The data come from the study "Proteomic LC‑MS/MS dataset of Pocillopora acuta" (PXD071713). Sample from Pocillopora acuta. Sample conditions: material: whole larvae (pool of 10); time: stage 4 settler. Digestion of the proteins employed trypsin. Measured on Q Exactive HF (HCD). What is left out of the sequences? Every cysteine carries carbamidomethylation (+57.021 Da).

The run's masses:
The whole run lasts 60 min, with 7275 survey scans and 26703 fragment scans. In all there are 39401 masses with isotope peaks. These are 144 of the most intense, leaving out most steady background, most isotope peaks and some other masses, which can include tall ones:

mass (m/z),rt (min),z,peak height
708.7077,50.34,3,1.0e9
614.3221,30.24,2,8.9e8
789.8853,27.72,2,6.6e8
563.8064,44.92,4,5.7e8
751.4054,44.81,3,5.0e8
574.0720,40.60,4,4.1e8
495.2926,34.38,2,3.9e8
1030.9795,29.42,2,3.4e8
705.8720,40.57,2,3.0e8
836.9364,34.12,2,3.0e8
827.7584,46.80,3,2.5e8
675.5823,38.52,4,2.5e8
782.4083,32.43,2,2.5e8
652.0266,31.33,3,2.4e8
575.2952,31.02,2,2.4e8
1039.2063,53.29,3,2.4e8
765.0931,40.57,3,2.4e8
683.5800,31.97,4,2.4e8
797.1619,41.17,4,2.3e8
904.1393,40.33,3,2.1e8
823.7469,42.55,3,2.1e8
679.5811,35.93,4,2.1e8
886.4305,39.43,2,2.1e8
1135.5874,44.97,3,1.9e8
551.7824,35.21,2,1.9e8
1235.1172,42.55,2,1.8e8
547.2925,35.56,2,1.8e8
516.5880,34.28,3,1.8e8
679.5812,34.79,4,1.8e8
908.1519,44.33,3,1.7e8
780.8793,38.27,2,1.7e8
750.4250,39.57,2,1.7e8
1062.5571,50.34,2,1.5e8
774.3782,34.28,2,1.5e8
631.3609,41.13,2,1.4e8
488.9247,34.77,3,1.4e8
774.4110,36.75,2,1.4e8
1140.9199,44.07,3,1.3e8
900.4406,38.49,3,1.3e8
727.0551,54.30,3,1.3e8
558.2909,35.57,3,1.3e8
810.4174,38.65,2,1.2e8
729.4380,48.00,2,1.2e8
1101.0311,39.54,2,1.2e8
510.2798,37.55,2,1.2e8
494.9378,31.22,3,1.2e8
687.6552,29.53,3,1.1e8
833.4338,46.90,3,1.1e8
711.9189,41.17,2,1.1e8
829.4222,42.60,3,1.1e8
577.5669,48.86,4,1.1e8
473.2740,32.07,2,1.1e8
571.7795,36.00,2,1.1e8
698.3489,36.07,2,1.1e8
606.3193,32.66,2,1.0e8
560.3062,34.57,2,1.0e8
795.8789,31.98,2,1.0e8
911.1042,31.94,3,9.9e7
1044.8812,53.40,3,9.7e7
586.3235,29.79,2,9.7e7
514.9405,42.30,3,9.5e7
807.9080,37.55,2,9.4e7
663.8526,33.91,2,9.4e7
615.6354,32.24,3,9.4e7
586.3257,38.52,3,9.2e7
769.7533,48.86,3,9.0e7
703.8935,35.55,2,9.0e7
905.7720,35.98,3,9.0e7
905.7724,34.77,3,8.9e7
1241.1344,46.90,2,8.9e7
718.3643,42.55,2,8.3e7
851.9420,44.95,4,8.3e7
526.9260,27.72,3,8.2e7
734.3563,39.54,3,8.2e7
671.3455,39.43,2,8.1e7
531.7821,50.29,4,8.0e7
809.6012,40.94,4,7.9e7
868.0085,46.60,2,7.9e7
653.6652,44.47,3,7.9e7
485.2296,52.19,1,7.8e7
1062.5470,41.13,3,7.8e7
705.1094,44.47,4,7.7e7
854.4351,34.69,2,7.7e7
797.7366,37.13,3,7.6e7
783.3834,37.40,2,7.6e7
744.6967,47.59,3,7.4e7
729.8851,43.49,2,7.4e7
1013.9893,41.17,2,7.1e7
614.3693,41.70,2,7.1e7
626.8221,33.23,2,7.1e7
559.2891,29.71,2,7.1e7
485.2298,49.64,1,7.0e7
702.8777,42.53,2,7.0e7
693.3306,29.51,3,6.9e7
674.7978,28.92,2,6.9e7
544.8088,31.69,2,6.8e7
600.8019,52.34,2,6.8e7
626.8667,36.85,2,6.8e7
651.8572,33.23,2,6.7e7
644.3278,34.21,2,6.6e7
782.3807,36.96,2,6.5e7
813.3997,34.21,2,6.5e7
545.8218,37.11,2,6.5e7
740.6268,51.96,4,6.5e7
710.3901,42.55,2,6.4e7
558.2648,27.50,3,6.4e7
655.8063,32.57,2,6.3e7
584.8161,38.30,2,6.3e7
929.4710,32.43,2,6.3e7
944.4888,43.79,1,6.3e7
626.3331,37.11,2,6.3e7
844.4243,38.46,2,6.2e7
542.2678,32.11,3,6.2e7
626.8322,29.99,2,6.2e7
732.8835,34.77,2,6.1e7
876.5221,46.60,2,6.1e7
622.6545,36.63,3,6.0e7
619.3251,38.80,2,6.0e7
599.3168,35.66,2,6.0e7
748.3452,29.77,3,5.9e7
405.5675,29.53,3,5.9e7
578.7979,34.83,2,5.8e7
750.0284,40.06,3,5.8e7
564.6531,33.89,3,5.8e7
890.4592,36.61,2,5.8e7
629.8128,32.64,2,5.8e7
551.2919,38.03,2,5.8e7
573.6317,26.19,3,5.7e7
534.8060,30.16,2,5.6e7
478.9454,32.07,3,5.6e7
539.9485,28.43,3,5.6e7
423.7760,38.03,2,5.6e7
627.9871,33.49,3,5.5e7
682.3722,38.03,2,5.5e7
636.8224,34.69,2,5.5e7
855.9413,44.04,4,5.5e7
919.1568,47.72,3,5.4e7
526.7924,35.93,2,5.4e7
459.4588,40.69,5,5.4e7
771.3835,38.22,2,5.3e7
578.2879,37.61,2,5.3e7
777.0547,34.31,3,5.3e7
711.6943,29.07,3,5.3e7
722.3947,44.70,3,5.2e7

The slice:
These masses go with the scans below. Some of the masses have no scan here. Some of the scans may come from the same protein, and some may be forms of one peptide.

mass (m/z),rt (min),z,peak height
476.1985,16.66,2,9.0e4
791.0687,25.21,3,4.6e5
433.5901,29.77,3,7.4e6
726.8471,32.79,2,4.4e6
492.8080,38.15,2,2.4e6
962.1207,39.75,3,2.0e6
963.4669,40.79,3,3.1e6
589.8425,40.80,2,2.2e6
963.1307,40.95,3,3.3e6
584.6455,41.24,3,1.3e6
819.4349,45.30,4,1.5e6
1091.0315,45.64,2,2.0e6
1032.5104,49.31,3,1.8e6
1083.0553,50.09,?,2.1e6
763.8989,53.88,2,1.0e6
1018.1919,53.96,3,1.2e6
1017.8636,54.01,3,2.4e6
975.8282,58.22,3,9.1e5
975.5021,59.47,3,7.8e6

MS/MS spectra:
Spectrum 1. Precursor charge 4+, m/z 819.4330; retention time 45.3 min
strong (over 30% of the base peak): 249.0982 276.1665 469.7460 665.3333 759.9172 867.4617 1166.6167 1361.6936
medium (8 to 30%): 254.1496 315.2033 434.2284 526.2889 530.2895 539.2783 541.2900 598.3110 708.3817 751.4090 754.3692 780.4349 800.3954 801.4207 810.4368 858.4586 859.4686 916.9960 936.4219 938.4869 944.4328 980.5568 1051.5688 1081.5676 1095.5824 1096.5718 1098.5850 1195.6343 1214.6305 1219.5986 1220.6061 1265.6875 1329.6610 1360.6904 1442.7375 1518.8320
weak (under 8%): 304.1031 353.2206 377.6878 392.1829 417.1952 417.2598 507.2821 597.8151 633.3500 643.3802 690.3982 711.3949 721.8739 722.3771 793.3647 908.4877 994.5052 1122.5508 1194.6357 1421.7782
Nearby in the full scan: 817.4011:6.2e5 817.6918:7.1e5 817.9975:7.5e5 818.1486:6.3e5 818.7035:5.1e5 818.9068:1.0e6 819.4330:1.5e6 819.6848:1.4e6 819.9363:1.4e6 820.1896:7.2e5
Labelled peaks: 249.0982 is b2, 254.1496 is internal-PGV, 315.2033 is y3, 353.2206 is internal-PGVV, 377.6878 is b7^2, 392.1829 is internal-LYD, 417.1952 is b4, 434.2284 is b8^2, 469.7460 is b9^2, 526.2889 is b10^2, 530.2895 is y5, 633.3500 is y12^2, 643.3802 is y6, 665.3333 is b12^2, 711.3949 is y14^2, 721.8739 is b13^2, 722.3771 is b13^2 isotope, 751.4090 is y15-NH3^2, 754.3692 is b7, 759.9172 is y15^2, 780.4349 is y7, 810.4368 is y16^2, 858.4586 is y17-H2O^2, 867.4617 is b8, 908.4877 is y18-NH3^2, 916.9960 is y18^2, 938.4869 is b9, 980.5568 is y9, 1051.5688 is b10, 1081.5676 is b21-H2O^2, 1095.5824 is y10, 1166.6167 is y11, 1195.6343 is b23-H2O^2, 1214.6305 is b11, 1265.6875 is y12, 1329.6610 is b12, 1421.7782 is y14, 1442.7375 is b13, 1518.8320 is y15
Rank 1: (pyro)-QHPAISHLALYDIVNTPGVVADISHINTPAK - 0.99
From: Malate dehydrogenase (pdam_00012092, A0A3M6UR55, Pocillopora damicornis)

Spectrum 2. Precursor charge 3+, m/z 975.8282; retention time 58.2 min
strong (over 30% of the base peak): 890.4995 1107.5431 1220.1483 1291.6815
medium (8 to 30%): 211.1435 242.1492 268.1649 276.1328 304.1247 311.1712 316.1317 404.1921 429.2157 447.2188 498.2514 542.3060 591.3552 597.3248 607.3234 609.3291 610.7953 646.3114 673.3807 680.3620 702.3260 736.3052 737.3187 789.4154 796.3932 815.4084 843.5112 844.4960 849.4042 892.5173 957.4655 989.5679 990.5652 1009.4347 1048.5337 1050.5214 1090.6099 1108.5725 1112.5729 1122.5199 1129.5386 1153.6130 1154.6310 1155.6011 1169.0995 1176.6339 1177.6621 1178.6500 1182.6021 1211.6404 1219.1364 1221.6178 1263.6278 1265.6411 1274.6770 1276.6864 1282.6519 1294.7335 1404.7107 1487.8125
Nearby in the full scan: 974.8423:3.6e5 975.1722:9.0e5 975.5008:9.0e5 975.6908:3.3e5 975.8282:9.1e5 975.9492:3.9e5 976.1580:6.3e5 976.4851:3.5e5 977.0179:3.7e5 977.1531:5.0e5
Labelled peaks: 311.1712 is internal-NPV, 316.1317 is internal-PM(ox)A, 429.2157 is internal-PM(ox)AI, 597.3248 is internal-PIASEV, 609.3291 is y5, 680.3620 is y6, 736.3052 is b6, 849.4042 is b7, 890.4995 is y8, 989.5679 is y9, 990.5652 is y9 isotope, 1009.4347 is b8, 1090.6099 is y10, 1122.5199 is b9, 1177.6621 is y11, 1274.6770 is y12-NH3, 1291.6815 is y12, 1487.8125 is y14
Rank 1: FCPM(ox)AIICIISNPVNSTVPIASEVFK picked at isotope +2 - 0.50; alternatively FCPM(ox)AIICIISN(deam)PVNSTVPIASEVFK picked at isotope +1 - 0.35
The 1 Da shift has two readings: isotope or deamidation.
From: Malate dehydrogenase (pdam_00012092, A0A3M6UR55, Pocillopora damicornis)

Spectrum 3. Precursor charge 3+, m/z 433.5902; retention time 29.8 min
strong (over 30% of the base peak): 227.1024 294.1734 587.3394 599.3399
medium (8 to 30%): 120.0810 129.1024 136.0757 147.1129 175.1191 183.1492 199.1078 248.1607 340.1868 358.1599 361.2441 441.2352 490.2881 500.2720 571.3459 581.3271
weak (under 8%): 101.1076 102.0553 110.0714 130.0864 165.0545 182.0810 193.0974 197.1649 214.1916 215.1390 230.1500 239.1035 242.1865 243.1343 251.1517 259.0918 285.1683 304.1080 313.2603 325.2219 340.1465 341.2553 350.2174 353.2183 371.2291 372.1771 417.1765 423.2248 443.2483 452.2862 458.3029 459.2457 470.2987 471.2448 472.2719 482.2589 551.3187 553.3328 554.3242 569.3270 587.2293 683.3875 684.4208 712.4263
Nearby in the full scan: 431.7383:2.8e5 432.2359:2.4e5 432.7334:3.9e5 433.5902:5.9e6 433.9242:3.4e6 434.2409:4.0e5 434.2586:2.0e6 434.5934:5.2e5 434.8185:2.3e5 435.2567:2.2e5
Labelled peaks: 101.1076 is a1, 102.0553 is imm E, 129.1024 is y1-H2O, 130.0864 is y1-NH3, 147.1129 is y1, 199.1078 is internal-PE-CO, 214.1916 is a2, 215.1390 is internal-LT, 227.1024 is internal-PE, 230.1500 is y2-H2O, 242.1865 is b2, 243.1343 is internal-LE, 248.1607 is y2, 259.0918 is internal-EE, 285.1683 is y5-H2O^2, 294.1734 is y5^2, 340.1868 is internal-IPE, 353.2183 is b3-H2O, 358.1599 is internal-EEV, 361.2441 is y3, 371.2291 is b3, 372.1771 is internal-LEE, 441.2352 is internal-PELT, 471.2448 is internal-LEEV, 472.2719 is y4-H2O, 482.2589 is b4-H2O, 490.2881 is y4, 500.2720 is b4, 569.3270 is y5-H2O, 571.3459 is a5, 581.3271 is b5-H2O, 587.3394 is y5, 599.3399 is b5, 712.4263 is b6
Rank 1: KLEEVIPELTK - 0.99
From: Malate dehydrogenase (pdam_00012092, A0A3M6UR55, Pocillopora damicornis)

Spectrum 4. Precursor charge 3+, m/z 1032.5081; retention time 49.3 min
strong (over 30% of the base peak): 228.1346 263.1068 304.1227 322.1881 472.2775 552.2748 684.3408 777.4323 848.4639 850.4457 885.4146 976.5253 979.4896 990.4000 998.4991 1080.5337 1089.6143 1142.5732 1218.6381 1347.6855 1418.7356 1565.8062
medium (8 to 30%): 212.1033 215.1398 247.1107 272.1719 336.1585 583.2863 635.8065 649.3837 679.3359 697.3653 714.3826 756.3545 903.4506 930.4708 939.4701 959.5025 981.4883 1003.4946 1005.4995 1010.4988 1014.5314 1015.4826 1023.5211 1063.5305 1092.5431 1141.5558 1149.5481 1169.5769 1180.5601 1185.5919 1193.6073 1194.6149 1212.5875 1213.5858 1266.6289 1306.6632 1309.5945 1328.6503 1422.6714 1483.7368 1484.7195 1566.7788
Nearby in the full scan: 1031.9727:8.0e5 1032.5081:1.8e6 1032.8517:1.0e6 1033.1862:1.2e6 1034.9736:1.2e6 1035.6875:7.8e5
Labelled peaks: 212.1033 is b2, 322.1881 is y2, 777.4323 is y6, 848.4639 is y7, 885.4146 is b8, 959.5025 is y8-NH3, 976.5253 is y8, 998.4991 is b9, 1005.4995 is y18^2, 1089.6143 is y9, 1169.5769 is y21^2, 1185.5919 is a11, 1213.5858 is b11, 1218.6381 is y10, 1347.6855 is y11, 1418.7356 is y12, 1565.8062 is y13
Rank 1: NPGPLDYQISQGSTAFAEELQAQDLVFR picked at isotope +1 - 0.99
From: Vitellogenin domain-containing protein (pdam_00009293, A0A3M6TTU3, Pocillopora damicornis)

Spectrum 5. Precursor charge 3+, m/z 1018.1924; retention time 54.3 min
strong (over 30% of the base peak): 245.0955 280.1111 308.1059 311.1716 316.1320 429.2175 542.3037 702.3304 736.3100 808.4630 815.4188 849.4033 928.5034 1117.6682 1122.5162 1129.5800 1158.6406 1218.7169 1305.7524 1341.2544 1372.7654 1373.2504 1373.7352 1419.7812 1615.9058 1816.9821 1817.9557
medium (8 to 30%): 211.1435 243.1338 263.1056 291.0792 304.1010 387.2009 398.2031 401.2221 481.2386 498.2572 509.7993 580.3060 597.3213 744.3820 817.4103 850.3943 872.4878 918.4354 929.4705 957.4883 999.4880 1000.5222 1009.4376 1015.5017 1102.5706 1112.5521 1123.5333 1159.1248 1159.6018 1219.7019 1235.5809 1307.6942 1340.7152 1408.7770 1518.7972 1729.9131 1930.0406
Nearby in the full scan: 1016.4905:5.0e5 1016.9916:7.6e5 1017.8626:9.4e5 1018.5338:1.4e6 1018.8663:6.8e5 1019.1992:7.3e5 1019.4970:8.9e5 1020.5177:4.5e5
Labelled peaks: 280.1111 is a2, 308.1059 is b2, 311.1716 is internal-NPV, 316.1320 is internal-PM(ox)A, 398.2031 is internal-SNPV, 429.2175 is internal-PM(ox)AI, 498.2572 is internal-PIASE, 509.7993 is y9^2, 542.3037 is internal-PM(ox)AII, 597.3213 is internal-PIASEV, 702.3304 is internal-PM(ox)AIIC, 736.3100 is b6, 808.4630 is y7, 849.4033 is b7, 1009.4376 is b8, 1117.6682 is y10, 1122.5162 is b9, 1158.6406 is y21^2, 1218.7169 is y11, 1235.5809 is b10, 1305.7524 is y12, 1372.7654 is y25^2, 1419.7812 is y13, 1615.9058 is y15, 1816.9821 is y17, 1930.0406 is y18
Rank 1: FCPM(ox)AIICIISNPVNSTVPIASEVFKK picked at isotope +1 - 0.70; alternatively FCPM(ox)AIICIISN(deam)PVNSTVPIASEVFKK - 0.15
The 1 Da shift has two readings: isotope or deamidation.
From: Malate dehydrogenase (pdam_00012092, A0A3M6UR55, Pocillopora damicornis)

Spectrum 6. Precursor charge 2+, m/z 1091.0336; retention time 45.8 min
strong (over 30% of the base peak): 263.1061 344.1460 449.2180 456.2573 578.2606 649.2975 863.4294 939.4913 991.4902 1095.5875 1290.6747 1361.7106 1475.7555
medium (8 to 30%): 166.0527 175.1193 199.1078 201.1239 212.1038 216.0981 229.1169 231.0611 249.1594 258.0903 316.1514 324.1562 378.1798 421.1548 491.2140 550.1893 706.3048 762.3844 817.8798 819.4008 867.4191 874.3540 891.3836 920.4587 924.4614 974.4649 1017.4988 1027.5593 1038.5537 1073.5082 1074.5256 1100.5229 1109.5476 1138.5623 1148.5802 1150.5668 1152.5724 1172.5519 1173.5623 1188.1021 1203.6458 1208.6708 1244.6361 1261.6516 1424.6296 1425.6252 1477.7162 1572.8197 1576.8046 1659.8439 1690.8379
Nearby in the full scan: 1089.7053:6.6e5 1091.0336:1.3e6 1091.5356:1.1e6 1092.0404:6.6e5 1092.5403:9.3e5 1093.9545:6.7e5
Labelled peaks: 201.1239 is y2-NH3, 216.0981 is internal-NT, 229.1169 is internal-DL, 231.0611 is b2, 316.1514 is a3, 344.1460 is b3, 378.1798 is y3, 449.2180 is y4, 491.2140 is b4, 578.2606 is y5, 649.2975 is y6, 706.3048 is b6, 762.3844 is y7, 863.4294 is y8, 874.3540 is b8-NH3, 891.3836 is b8, 974.4649 is y9-NH3, 991.4902 is y9, 1172.5519 is b11-H2O, 1173.5623 is b11-H2O isotope, 1203.6458 is y11, 1290.6747 is y12, 1361.7106 is y13, 1475.7555 is y14, 1576.8046 is y15, 1690.8379 is y16
Rank 1: DDLFNTNASIVQTLAEACAK - 0.99
From: Malate dehydrogenase (pdam_00012092, A0A3M6UR55, Pocillopora damicornis)

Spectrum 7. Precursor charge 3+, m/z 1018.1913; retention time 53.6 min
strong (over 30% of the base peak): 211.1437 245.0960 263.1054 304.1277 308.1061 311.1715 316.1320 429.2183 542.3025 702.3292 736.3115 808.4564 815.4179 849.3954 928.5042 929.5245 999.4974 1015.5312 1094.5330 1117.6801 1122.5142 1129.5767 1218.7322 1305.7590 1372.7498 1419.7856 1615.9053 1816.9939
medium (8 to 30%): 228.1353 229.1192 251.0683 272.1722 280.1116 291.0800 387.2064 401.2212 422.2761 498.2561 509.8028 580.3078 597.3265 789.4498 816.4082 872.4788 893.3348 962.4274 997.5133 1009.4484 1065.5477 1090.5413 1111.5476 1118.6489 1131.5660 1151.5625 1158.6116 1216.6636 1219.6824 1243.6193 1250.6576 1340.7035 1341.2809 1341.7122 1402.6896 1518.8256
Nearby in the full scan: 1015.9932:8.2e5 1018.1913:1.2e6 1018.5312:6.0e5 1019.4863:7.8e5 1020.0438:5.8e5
Labelled peaks: 280.1116 is a2, 308.1061 is b2, 311.1715 is internal-NPV, 316.1320 is internal-PM(ox)A, 387.2064 is internal-IIC, 422.2761 is y3, 429.2183 is internal-PM(ox)AI, 498.2561 is internal-PIASE, 509.8028 is y9^2, 542.3025 is internal-PM(ox)AII, 597.3265 is internal-PIASEV, 702.3292 is internal-PM(ox)AIIC, 736.3115 is b6, 808.4564 is y7, 849.3954 is b7, 1009.4484 is b8, 1117.6801 is y10, 1122.5142 is b9, 1218.7322 is y11, 1305.7590 is y12, 1372.7498 is y25^2, 1419.7856 is y13, 1518.8256 is y14, 1615.9053 is y15, 1816.9939 is y17
Rank 1: FCPM(ox)AIICIISNPVNSTVPIASEVFKK picked at isotope +1 - 0.85
From: Malate dehydrogenase (pdam_00012092, A0A3M6UR55, Pocillopora damicornis)

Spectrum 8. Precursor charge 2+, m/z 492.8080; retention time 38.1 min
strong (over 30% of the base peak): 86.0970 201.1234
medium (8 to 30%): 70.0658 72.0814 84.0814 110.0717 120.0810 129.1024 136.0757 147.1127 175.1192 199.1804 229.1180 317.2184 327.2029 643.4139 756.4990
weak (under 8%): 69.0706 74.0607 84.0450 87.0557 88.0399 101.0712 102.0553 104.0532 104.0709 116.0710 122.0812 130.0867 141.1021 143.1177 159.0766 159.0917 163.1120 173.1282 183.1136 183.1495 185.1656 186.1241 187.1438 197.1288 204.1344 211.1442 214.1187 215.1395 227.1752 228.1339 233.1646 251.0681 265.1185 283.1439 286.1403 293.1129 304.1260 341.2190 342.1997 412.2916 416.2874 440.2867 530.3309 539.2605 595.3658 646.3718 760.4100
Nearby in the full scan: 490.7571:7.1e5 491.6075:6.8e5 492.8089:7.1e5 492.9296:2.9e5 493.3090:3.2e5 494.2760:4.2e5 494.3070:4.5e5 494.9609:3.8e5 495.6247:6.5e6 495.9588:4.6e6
Labelled peaks: 72.0814 is imm V, 84.0814 is imm K-NH3, 86.0970 is imm L/I, 87.0557 is imm N, 88.0399 is a1, 129.1024 is y1-H2O, 130.0867 is y1-NH3, 147.1127 is y1, 186.1241 is y2-H2O, 199.1804 is internal-II-CO, 201.1234 is a2, 204.1344 is y2, 214.1187 is internal-NV, 227.1752 is internal-II, 228.1339 is internal-LN, 229.1180 is b2, 317.2184 is y3, 327.2029 is internal-LNV, 341.2190 is internal-ILN, 342.1997 is b3, 416.2874 is y4, 440.2867 is internal-ILNV, 530.3309 is y5, 643.4139 is y6, 756.4990 is y7
Rank 1: DIILNVIGK - 0.99
From: Vitellogenin domain-containing protein (pdam_00009293, A0A3M6TTU3, Pocillopora damicornis)

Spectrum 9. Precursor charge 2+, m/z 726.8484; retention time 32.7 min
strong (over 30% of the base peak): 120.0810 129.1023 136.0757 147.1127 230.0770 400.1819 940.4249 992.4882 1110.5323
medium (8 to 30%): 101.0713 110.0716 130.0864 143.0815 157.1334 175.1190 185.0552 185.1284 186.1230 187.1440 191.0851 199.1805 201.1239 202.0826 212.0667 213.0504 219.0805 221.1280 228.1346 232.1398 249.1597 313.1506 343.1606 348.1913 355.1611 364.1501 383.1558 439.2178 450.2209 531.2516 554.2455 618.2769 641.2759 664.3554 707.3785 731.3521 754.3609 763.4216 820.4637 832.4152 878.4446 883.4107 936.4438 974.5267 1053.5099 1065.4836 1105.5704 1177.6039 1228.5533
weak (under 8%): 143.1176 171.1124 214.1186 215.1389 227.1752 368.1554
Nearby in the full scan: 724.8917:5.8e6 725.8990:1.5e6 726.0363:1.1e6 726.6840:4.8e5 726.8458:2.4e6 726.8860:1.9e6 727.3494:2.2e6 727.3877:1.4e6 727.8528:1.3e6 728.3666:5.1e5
Labelled peaks: 129.1023 is y1-H2O, 130.0864 is y1-NH3, 136.0757 is imm Y, 143.1176 is internal-LG-CO, 147.1127 is y1, 171.1124 is internal-LG, 201.1239 is internal-LS, 202.0826 is a2, 212.0667 is b2-H2O, 213.0504 is b2-NH3, 228.1346 is internal-NL, 230.0770 is b2, 343.1606 is b3, 383.1558 is b4-NH3, 400.1819 is b4, 439.2178 is y3, 554.2455 is y4, 641.2759 is y5, 754.3609 is y6, 883.4107 is y7, 940.4249 is y8, 1053.5099 is y9, 1110.5323 is y10
Rank 1: DNLGIGELSDYEK - 0.99
From: Malate dehydrogenase (pdam_00012092, A0A3M6UR55, Pocillopora damicornis)

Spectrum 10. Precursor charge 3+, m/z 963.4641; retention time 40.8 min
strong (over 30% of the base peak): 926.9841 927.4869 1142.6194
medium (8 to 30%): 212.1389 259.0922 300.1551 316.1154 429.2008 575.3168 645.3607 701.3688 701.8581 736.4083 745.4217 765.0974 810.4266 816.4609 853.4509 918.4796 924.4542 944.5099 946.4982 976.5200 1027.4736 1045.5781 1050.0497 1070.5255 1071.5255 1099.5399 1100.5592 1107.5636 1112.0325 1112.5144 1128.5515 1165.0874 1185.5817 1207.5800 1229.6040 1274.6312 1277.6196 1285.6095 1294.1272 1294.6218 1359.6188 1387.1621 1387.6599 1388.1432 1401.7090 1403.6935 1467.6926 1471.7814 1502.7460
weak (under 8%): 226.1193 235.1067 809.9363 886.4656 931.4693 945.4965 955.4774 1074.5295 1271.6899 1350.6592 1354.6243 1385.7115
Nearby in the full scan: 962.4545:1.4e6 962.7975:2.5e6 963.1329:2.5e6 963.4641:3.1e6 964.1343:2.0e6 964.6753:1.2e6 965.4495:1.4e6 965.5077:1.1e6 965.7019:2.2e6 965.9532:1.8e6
Labelled peaks: 235.1067 is internal-FS, 259.0922 is internal-EE, 300.1551 is b3, 316.1154 is internal-GEE, 429.2008 is b4, 575.3168 is y5, 736.4083 is y14^2, 745.4217 is y7, 809.9363 is y15^2, 816.4609 is y8, 853.4509 is y16^2, 918.4796 is y17-NH3^2, 926.9841 is y17^2, 927.4869 is y9-NH3, 944.5099 is y9, 976.5200 is y18^2, 1027.4736 is b18-NH3^2, 1045.5781 is y10, 1050.0497 is y19^2, 1107.5636 is y20^2, 1142.6194 is y11, 1165.0874 is y21^2, 1229.6040 is y22^2, 1277.6196 is b23^2, 1285.6095 is y23-NH3^2, 1294.1272 is y23^2, 1294.6218 is y23^2 isotope, 1387.1621 is y25^2, 1387.6599 is y25^2 isotope, 1471.7814 is y14
Rank 1: LGEEEDDFVFSFSNKPTQAGIELTGR picked at isotope +2 - 0.99
From: Vitellogenin domain-containing protein (pdam_00009293, A0A3M6TTU3, Pocillopora damicornis)

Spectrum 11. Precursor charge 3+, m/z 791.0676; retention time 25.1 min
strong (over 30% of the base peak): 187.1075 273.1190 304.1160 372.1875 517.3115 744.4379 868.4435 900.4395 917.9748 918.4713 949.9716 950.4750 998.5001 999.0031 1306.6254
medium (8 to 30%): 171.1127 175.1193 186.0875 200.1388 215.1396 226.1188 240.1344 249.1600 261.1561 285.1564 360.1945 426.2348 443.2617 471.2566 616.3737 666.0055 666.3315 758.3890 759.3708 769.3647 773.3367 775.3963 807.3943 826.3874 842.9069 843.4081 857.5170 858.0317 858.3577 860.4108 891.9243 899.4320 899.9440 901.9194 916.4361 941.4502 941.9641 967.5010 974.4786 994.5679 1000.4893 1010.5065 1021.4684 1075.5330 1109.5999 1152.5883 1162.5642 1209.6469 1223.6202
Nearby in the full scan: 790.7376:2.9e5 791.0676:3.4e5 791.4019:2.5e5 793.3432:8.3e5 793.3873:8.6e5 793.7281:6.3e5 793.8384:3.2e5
Labelled peaks: 175.1193 is y1, 187.1075 is b2, 226.1188 is b3-H2O, 273.1190 is internal-SGQ, 285.1564 is internal-GQV, 372.1875 is b4, 443.2617 is a5, 471.2566 is b5, 517.3115 is y4, 616.3737 is y5, 744.4379 is y6, 807.3943 is y13^2, 857.5170 is y7, 868.4435 is y15-CH4SO^2, 891.9243 is y15-NH3^2, 900.4395 is y15^2, 917.9748 is y16-CH4SO^2, 918.4713 is y16-CH4SO^2 isotope, 941.4502 is y16-NH3^2, 949.9716 is y16^2, 950.4750 is y16^2 isotope, 994.5679 is y8, 1209.6469 is y10
Rank 1: VSGQVVGEM(ox)QETNHLQVTIQR picked at isotope +2 - 0.99
From: Vitellogenin domain-containing protein (pdam_00009293, A0A3M6TTU3, Pocillopora damicornis)

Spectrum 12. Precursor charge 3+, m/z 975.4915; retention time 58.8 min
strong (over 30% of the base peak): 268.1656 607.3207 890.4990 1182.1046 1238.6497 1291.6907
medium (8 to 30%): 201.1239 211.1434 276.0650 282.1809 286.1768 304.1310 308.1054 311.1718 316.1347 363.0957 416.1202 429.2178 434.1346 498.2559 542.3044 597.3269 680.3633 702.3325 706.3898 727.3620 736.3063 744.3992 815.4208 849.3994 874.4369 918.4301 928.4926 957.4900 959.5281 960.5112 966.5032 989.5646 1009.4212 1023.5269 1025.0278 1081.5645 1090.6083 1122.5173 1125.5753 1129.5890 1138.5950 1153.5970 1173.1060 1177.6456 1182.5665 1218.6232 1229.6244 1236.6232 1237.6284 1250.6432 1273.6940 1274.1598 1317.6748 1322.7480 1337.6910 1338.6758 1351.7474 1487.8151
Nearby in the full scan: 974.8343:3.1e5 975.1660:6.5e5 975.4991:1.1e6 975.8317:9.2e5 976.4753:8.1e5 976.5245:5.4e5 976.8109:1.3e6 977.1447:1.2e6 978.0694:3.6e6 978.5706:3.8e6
Labelled peaks: 282.1809 is internal-PIA, 308.1054 is b2, 311.1718 is internal-PVN, 316.1347 is internal-PM(ox)A, 429.2178 is internal-PM(ox)AI, 498.2559 is internal-PIASE, 542.3044 is internal-PM(ox)AII, 597.3269 is internal-PIASEV, 680.3633 is y6, 702.3325 is internal-PM(ox)AIIC, 736.3063 is b6, 744.3992 is y14^2, 849.3994 is b7, 890.4990 is y8, 989.5646 is y9, 1009.4212 is b8, 1090.6083 is y10, 1122.5173 is b9, 1177.6456 is y11, 1273.6940 is y12-H2O, 1291.6907 is y12, 1487.8151 is y14
Rank 1: FCPM(ox)AIICIISN(deam)PVNSTVPIASEVFK - 0.70; alternatively FCPM(ox)AIICIISNPVNSTVPIASEVFK picked at isotope +1 - 0.20
The 1 Da shift has two readings: isotope or deamidation.
From: Malate dehydrogenase (pdam_00012092, A0A3M6UR55, Pocillopora damicornis)

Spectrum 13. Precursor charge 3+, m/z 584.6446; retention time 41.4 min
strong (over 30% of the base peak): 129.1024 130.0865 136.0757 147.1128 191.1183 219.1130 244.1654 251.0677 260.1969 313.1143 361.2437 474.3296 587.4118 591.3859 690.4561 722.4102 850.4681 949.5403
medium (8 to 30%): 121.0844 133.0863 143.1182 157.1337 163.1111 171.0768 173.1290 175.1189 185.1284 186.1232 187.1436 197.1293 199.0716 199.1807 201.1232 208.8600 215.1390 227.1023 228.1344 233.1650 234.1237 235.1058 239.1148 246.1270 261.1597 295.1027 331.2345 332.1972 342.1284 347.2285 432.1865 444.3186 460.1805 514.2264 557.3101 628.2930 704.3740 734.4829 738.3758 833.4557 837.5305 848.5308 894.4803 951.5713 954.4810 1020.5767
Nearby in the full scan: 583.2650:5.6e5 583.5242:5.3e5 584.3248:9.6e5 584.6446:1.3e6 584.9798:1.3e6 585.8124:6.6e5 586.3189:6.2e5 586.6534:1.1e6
Labelled peaks: 129.1024 is y1-H2O, 130.0865 is y1-NH3, 147.1128 is y1, 186.1232 is b2, 260.1969 is y2, 361.2437 is y3, 474.3296 is y4, 587.4118 is y5, 628.2930 is b6, 734.4829 is y6, 848.5308 is y7
Rank 1: GKTPEDFENFIITLK - 0.99
From: a variant or close relative of Vitellogenin domain-containing protein (pdam_00009293, A0A3M6TTU3, Pocillopora damicornis)
Likely also present: FAVQDFISIK (2+), giving 219.1130 is b2, 347.2285 is y3, 722.4102 is y6, 850.4681 is y7, 949.5403 is y8, 1020.5767 is y9

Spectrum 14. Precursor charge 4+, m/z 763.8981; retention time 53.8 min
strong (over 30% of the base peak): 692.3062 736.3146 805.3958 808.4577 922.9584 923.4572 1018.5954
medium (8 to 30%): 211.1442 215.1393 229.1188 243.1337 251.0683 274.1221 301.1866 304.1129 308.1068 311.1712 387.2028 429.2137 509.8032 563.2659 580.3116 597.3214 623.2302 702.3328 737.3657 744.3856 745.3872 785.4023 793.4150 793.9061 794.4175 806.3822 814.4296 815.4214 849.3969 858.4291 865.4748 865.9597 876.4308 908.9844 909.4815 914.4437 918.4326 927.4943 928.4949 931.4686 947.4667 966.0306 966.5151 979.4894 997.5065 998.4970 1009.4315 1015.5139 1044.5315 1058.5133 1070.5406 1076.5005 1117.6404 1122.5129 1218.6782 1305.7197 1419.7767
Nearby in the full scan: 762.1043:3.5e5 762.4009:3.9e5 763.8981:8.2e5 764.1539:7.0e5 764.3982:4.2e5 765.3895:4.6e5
Labelled peaks: 308.1068 is b2, 311.1712 is internal-PVN, 387.2028 is internal-IIC, 429.2137 is internal-PM(ox)AI, 509.8032 is y9^2, 597.3214 is internal-PIASEV, 623.2302 is b5, 702.3328 is internal-PM(ox)AIIC, 736.3146 is b6, 785.4023 is b7-CH4SO, 808.4577 is y7, 849.3969 is b7, 865.9597 is y16^2, 909.4815 is y17^2, 966.0306 is y18^2, 1009.4315 is b8, 1018.5954 is y9, 1058.5133 is b9-CH4SO, 1117.6404 is y10, 1122.5129 is b9, 1305.7197 is y12, 1419.7767 is y13
Rank 1: FCPM(ox)AIICIISN(deam)PVNSTVPIASEVFKK - 0.45; alternatively FCPM(ox)AIICIISNPVNSTVPIASEVFKK picked at isotope +1 - 0.35; alternatively FCPM(ox)AIICIISNPVN(deam)STVPIASEVFKK - 0.05
The 1 Da shift has two readings: isotope or deamidation.
From: Malate dehydrogenase (pdam_00012092, A0A3M6UR55, Pocillopora damicornis)

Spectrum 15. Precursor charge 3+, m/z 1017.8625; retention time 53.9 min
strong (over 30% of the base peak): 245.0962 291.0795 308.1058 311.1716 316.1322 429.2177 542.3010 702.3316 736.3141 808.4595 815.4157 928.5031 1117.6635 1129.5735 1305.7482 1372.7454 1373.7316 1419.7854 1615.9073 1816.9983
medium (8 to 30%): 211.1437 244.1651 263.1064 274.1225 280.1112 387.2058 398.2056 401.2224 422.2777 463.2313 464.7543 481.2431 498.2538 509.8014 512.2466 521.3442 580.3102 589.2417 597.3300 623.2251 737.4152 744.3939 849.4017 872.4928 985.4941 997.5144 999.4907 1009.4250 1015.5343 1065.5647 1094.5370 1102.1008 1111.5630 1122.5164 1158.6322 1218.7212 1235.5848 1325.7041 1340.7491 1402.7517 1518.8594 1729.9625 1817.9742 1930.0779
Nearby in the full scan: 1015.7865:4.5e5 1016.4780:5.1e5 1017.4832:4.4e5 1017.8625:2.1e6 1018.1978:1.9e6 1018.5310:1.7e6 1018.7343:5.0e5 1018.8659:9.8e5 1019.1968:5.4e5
Labelled peaks: 211.1437 is internal-PI, 245.0962 is internal-PM(ox), 274.1225 is internal-IC, 280.1112 is a2, 308.1058 is b2, 311.1716 is internal-NPV, 316.1322 is internal-PM(ox)A, 387.2058 is internal-IIC, 398.2056 is internal-SNPV, 422.2777 is y3, 429.2177 is internal-PM(ox)AI, 498.2538 is internal-PIASE, 509.8014 is y9^2, 521.3442 is y4, 542.3010 is internal-PM(ox)AII, 623.2251 is b5, 702.3316 is internal-PM(ox)AIIC, 736.3141 is b6, 737.4152 is y6, 808.4595 is y7, 849.4017 is b7, 1009.4250 is b8, 1102.1008 is y20^2, 1117.6635 is y10, 1122.5164 is b9, 1158.6322 is y21^2, 1218.7212 is y11, 1235.5848 is b10, 1305.7482 is y12, 1340.7491 is y25-CH4SO^2, 1372.7454 is y25^2, 1402.7517 is y13-NH3, 1419.7854 is y13, 1518.8594 is y14, 1615.9073 is y15, 1729.9625 is y16, 1816.9983 is y17, 1930.0779 is y18
Rank 1: FCPM(ox)AIICIISNPVNSTVPIASEVFKK - 0.99
From: Malate dehydrogenase (pdam_00012092, A0A3M6UR55, Pocillopora damicornis)

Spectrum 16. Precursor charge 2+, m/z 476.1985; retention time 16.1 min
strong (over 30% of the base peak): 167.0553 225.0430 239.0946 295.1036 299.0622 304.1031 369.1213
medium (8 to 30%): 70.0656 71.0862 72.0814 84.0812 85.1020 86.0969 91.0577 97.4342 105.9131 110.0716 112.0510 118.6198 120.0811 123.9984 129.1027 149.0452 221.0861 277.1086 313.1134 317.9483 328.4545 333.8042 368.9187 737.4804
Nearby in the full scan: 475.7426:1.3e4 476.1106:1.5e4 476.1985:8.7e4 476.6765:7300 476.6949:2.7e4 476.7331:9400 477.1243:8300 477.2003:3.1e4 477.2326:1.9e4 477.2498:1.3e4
Labelled peaks: 84.0812 is imm K-NH3
Rank 1: KCEDEDR - 0.60
From: G-protein coupled receptors family 2 profile 2 domain-containing protein (pdam_00003360, A0A3M6T9T6, Pocillopora damicornis), if the peptide is right

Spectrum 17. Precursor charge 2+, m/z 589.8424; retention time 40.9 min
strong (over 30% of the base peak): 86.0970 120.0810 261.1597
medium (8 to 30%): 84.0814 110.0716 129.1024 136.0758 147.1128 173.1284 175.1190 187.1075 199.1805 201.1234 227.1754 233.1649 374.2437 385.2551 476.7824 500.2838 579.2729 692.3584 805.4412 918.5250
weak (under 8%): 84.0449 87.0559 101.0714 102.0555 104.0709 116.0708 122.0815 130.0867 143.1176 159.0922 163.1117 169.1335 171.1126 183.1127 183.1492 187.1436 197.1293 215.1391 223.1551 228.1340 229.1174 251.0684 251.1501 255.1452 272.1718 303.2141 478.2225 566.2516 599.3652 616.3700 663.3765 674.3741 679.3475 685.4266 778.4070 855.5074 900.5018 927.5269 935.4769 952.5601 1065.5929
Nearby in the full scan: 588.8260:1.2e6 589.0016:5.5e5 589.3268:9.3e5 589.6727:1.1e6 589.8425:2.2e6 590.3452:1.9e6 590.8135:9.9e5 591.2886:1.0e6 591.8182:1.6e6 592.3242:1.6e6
Labelled peaks: 86.0970 is imm L/I, 120.0810 is imm F, 175.1190 is y1, 187.1436 is internal-LT-CO, 197.1293 is internal-LT-H2O, 199.1805 is internal-LL-CO, 215.1391 is internal-LT, 227.1754 is internal-LL, 233.1649 is a2, 261.1597 is b2, 374.2437 is b3, 478.2225 is y4, 579.2729 is y5, 692.3584 is y6, 805.4412 is y7, 918.5250 is y8, 1065.5929 is y9
Rank 1: IFLLLTSTDR - 0.99
From: Vitellogenin domain-containing protein (pdam_00009293, A0A3M6TTU3, Pocillopora damicornis)

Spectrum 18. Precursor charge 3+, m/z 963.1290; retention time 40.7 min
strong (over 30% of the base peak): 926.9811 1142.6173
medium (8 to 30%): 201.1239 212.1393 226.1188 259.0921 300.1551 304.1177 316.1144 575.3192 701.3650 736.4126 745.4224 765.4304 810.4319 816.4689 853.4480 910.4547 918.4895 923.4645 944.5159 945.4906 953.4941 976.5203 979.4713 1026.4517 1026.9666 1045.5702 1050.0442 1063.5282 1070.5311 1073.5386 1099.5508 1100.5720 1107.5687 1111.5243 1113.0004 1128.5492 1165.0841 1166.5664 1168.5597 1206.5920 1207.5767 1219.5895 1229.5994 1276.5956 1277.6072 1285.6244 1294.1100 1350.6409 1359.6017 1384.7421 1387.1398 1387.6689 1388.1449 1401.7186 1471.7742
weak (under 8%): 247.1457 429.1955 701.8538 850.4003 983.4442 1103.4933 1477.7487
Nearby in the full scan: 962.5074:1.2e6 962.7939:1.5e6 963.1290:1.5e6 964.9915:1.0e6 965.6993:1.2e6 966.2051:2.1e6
Labelled peaks: 247.1457 is internal-FV, 259.0921 is internal-EE, 300.1551 is b3, 316.1144 is internal-GEE, 429.1955 is b4, 575.3192 is y5, 745.4224 is y7, 816.4689 is y8, 853.4480 is y16^2, 926.9811 is y17^2, 944.5159 is y9, 976.5203 is y18^2, 1026.9666 is b18-H2O^2, 1045.5702 is y10, 1050.0442 is y19^2, 1107.5687 is y20^2, 1142.6173 is y11, 1165.0841 is y21^2, 1229.5994 is y22^2, 1277.6072 is b23^2, 1285.6244 is y23-NH3^2, 1294.1100 is y23^2, 1384.7421 is y13, 1387.1398 is y25^2, 1471.7742 is y14
Rank 1: LGEEEDDFVFSFSNKPTQAGIELTGR picked at isotope +1 - 0.99
From: Vitellogenin domain-containing protein (pdam_00009293, A0A3M6TTU3, Pocillopora damicornis)

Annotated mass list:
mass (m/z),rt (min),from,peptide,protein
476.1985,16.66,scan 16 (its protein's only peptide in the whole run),KCEDEDR (uncertain),"G-protein coupled receptors family 2 profile 2 domain-containing protein (A0A3M6T9T6), if the peptide is right (rests on one peptide)"
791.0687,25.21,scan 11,VSGQVVGEM(ox)QETNHLQVTIQR picked at isotope +2,Vitellogenin domain-containing protein (A0A3M6TTU3)
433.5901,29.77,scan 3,KLEEVIPELTK,Malate dehydrogenase (A0A3M6UR55)
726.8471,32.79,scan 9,DNLGIGELSDYEK,Malate dehydrogenase (A0A3M6UR55)
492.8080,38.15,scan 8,DIILNVIGK,Vitellogenin domain-containing protein (A0A3M6TTU3)
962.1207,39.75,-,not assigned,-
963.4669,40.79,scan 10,LGEEEDDFVFSFSNKPTQAGIELTGR picked at isotope +2,Vitellogenin domain-containing protein (A0A3M6TTU3)
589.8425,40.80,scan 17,IFLLLTSTDR,Vitellogenin domain-containing protein (A0A3M6TTU3)
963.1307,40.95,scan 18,LGEEEDDFVFSFSNKPTQAGIELTGR picked at isotope +1,Vitellogenin domain-containing protein (A0A3M6TTU3)
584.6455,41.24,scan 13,GKTPEDFENFIITLK,a variant or close relative of Vitellogenin domain-containing protein (A0A3M6TTU3)
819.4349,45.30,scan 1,(pyro)-QHPAISHLALYDIVNTPGVVADISHINTPAK,Malate dehydrogenase (A0A3M6UR55)
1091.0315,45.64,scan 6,DDLFNTNASIVQTLAEACAK,Malate dehydrogenase (A0A3M6UR55)
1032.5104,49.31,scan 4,NPGPLDYQISQGSTAFAEELQAQDLVFR picked at isotope +1,Vitellogenin domain-containing protein (A0A3M6TTU3)
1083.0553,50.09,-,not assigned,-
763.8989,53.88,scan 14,FCPM(ox)AIICIISN(deam)PVNSTVPIASEVFKK (uncertain),Malate dehydrogenase (A0A3M6UR55)
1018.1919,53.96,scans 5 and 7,FCPM(ox)AIICIISNPVNSTVPIASEVFKK picked at isotope +1,Malate dehydrogenase (A0A3M6UR55)
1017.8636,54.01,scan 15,FCPM(ox)AIICIISNPVNSTVPIASEVFKK,Malate dehydrogenase (A0A3M6UR55)
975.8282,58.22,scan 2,FCPM(ox)AIICIISNPVNSTVPIASEVFK picked at isotope +2 (uncertain),Malate dehydrogenase (A0A3M6UR55)
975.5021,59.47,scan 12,FCPM(ox)AIICIISN(deam)PVNSTVPIASEVFK (uncertain),Malate dehydrogenase (A0A3M6UR55)

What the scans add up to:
- Scans 1, 2, 3, 5, 6, 7, 9, 12, 14 and 15: 6 peptides of Malate dehydrogenase (pdam_00012092, A0A3M6UR55, Pocillopora damicornis). These scans cover residues 48-78, 113-159, 286-298 and 300-310 of its 322 residues.
- Scans 4, 8, 10, 11, 13, 17 and 18: 6 peptides of Vitellogenin domain-containing protein (pdam_00009293, A0A3M6TTU3, Pocillopora damicornis) or of its close relatives.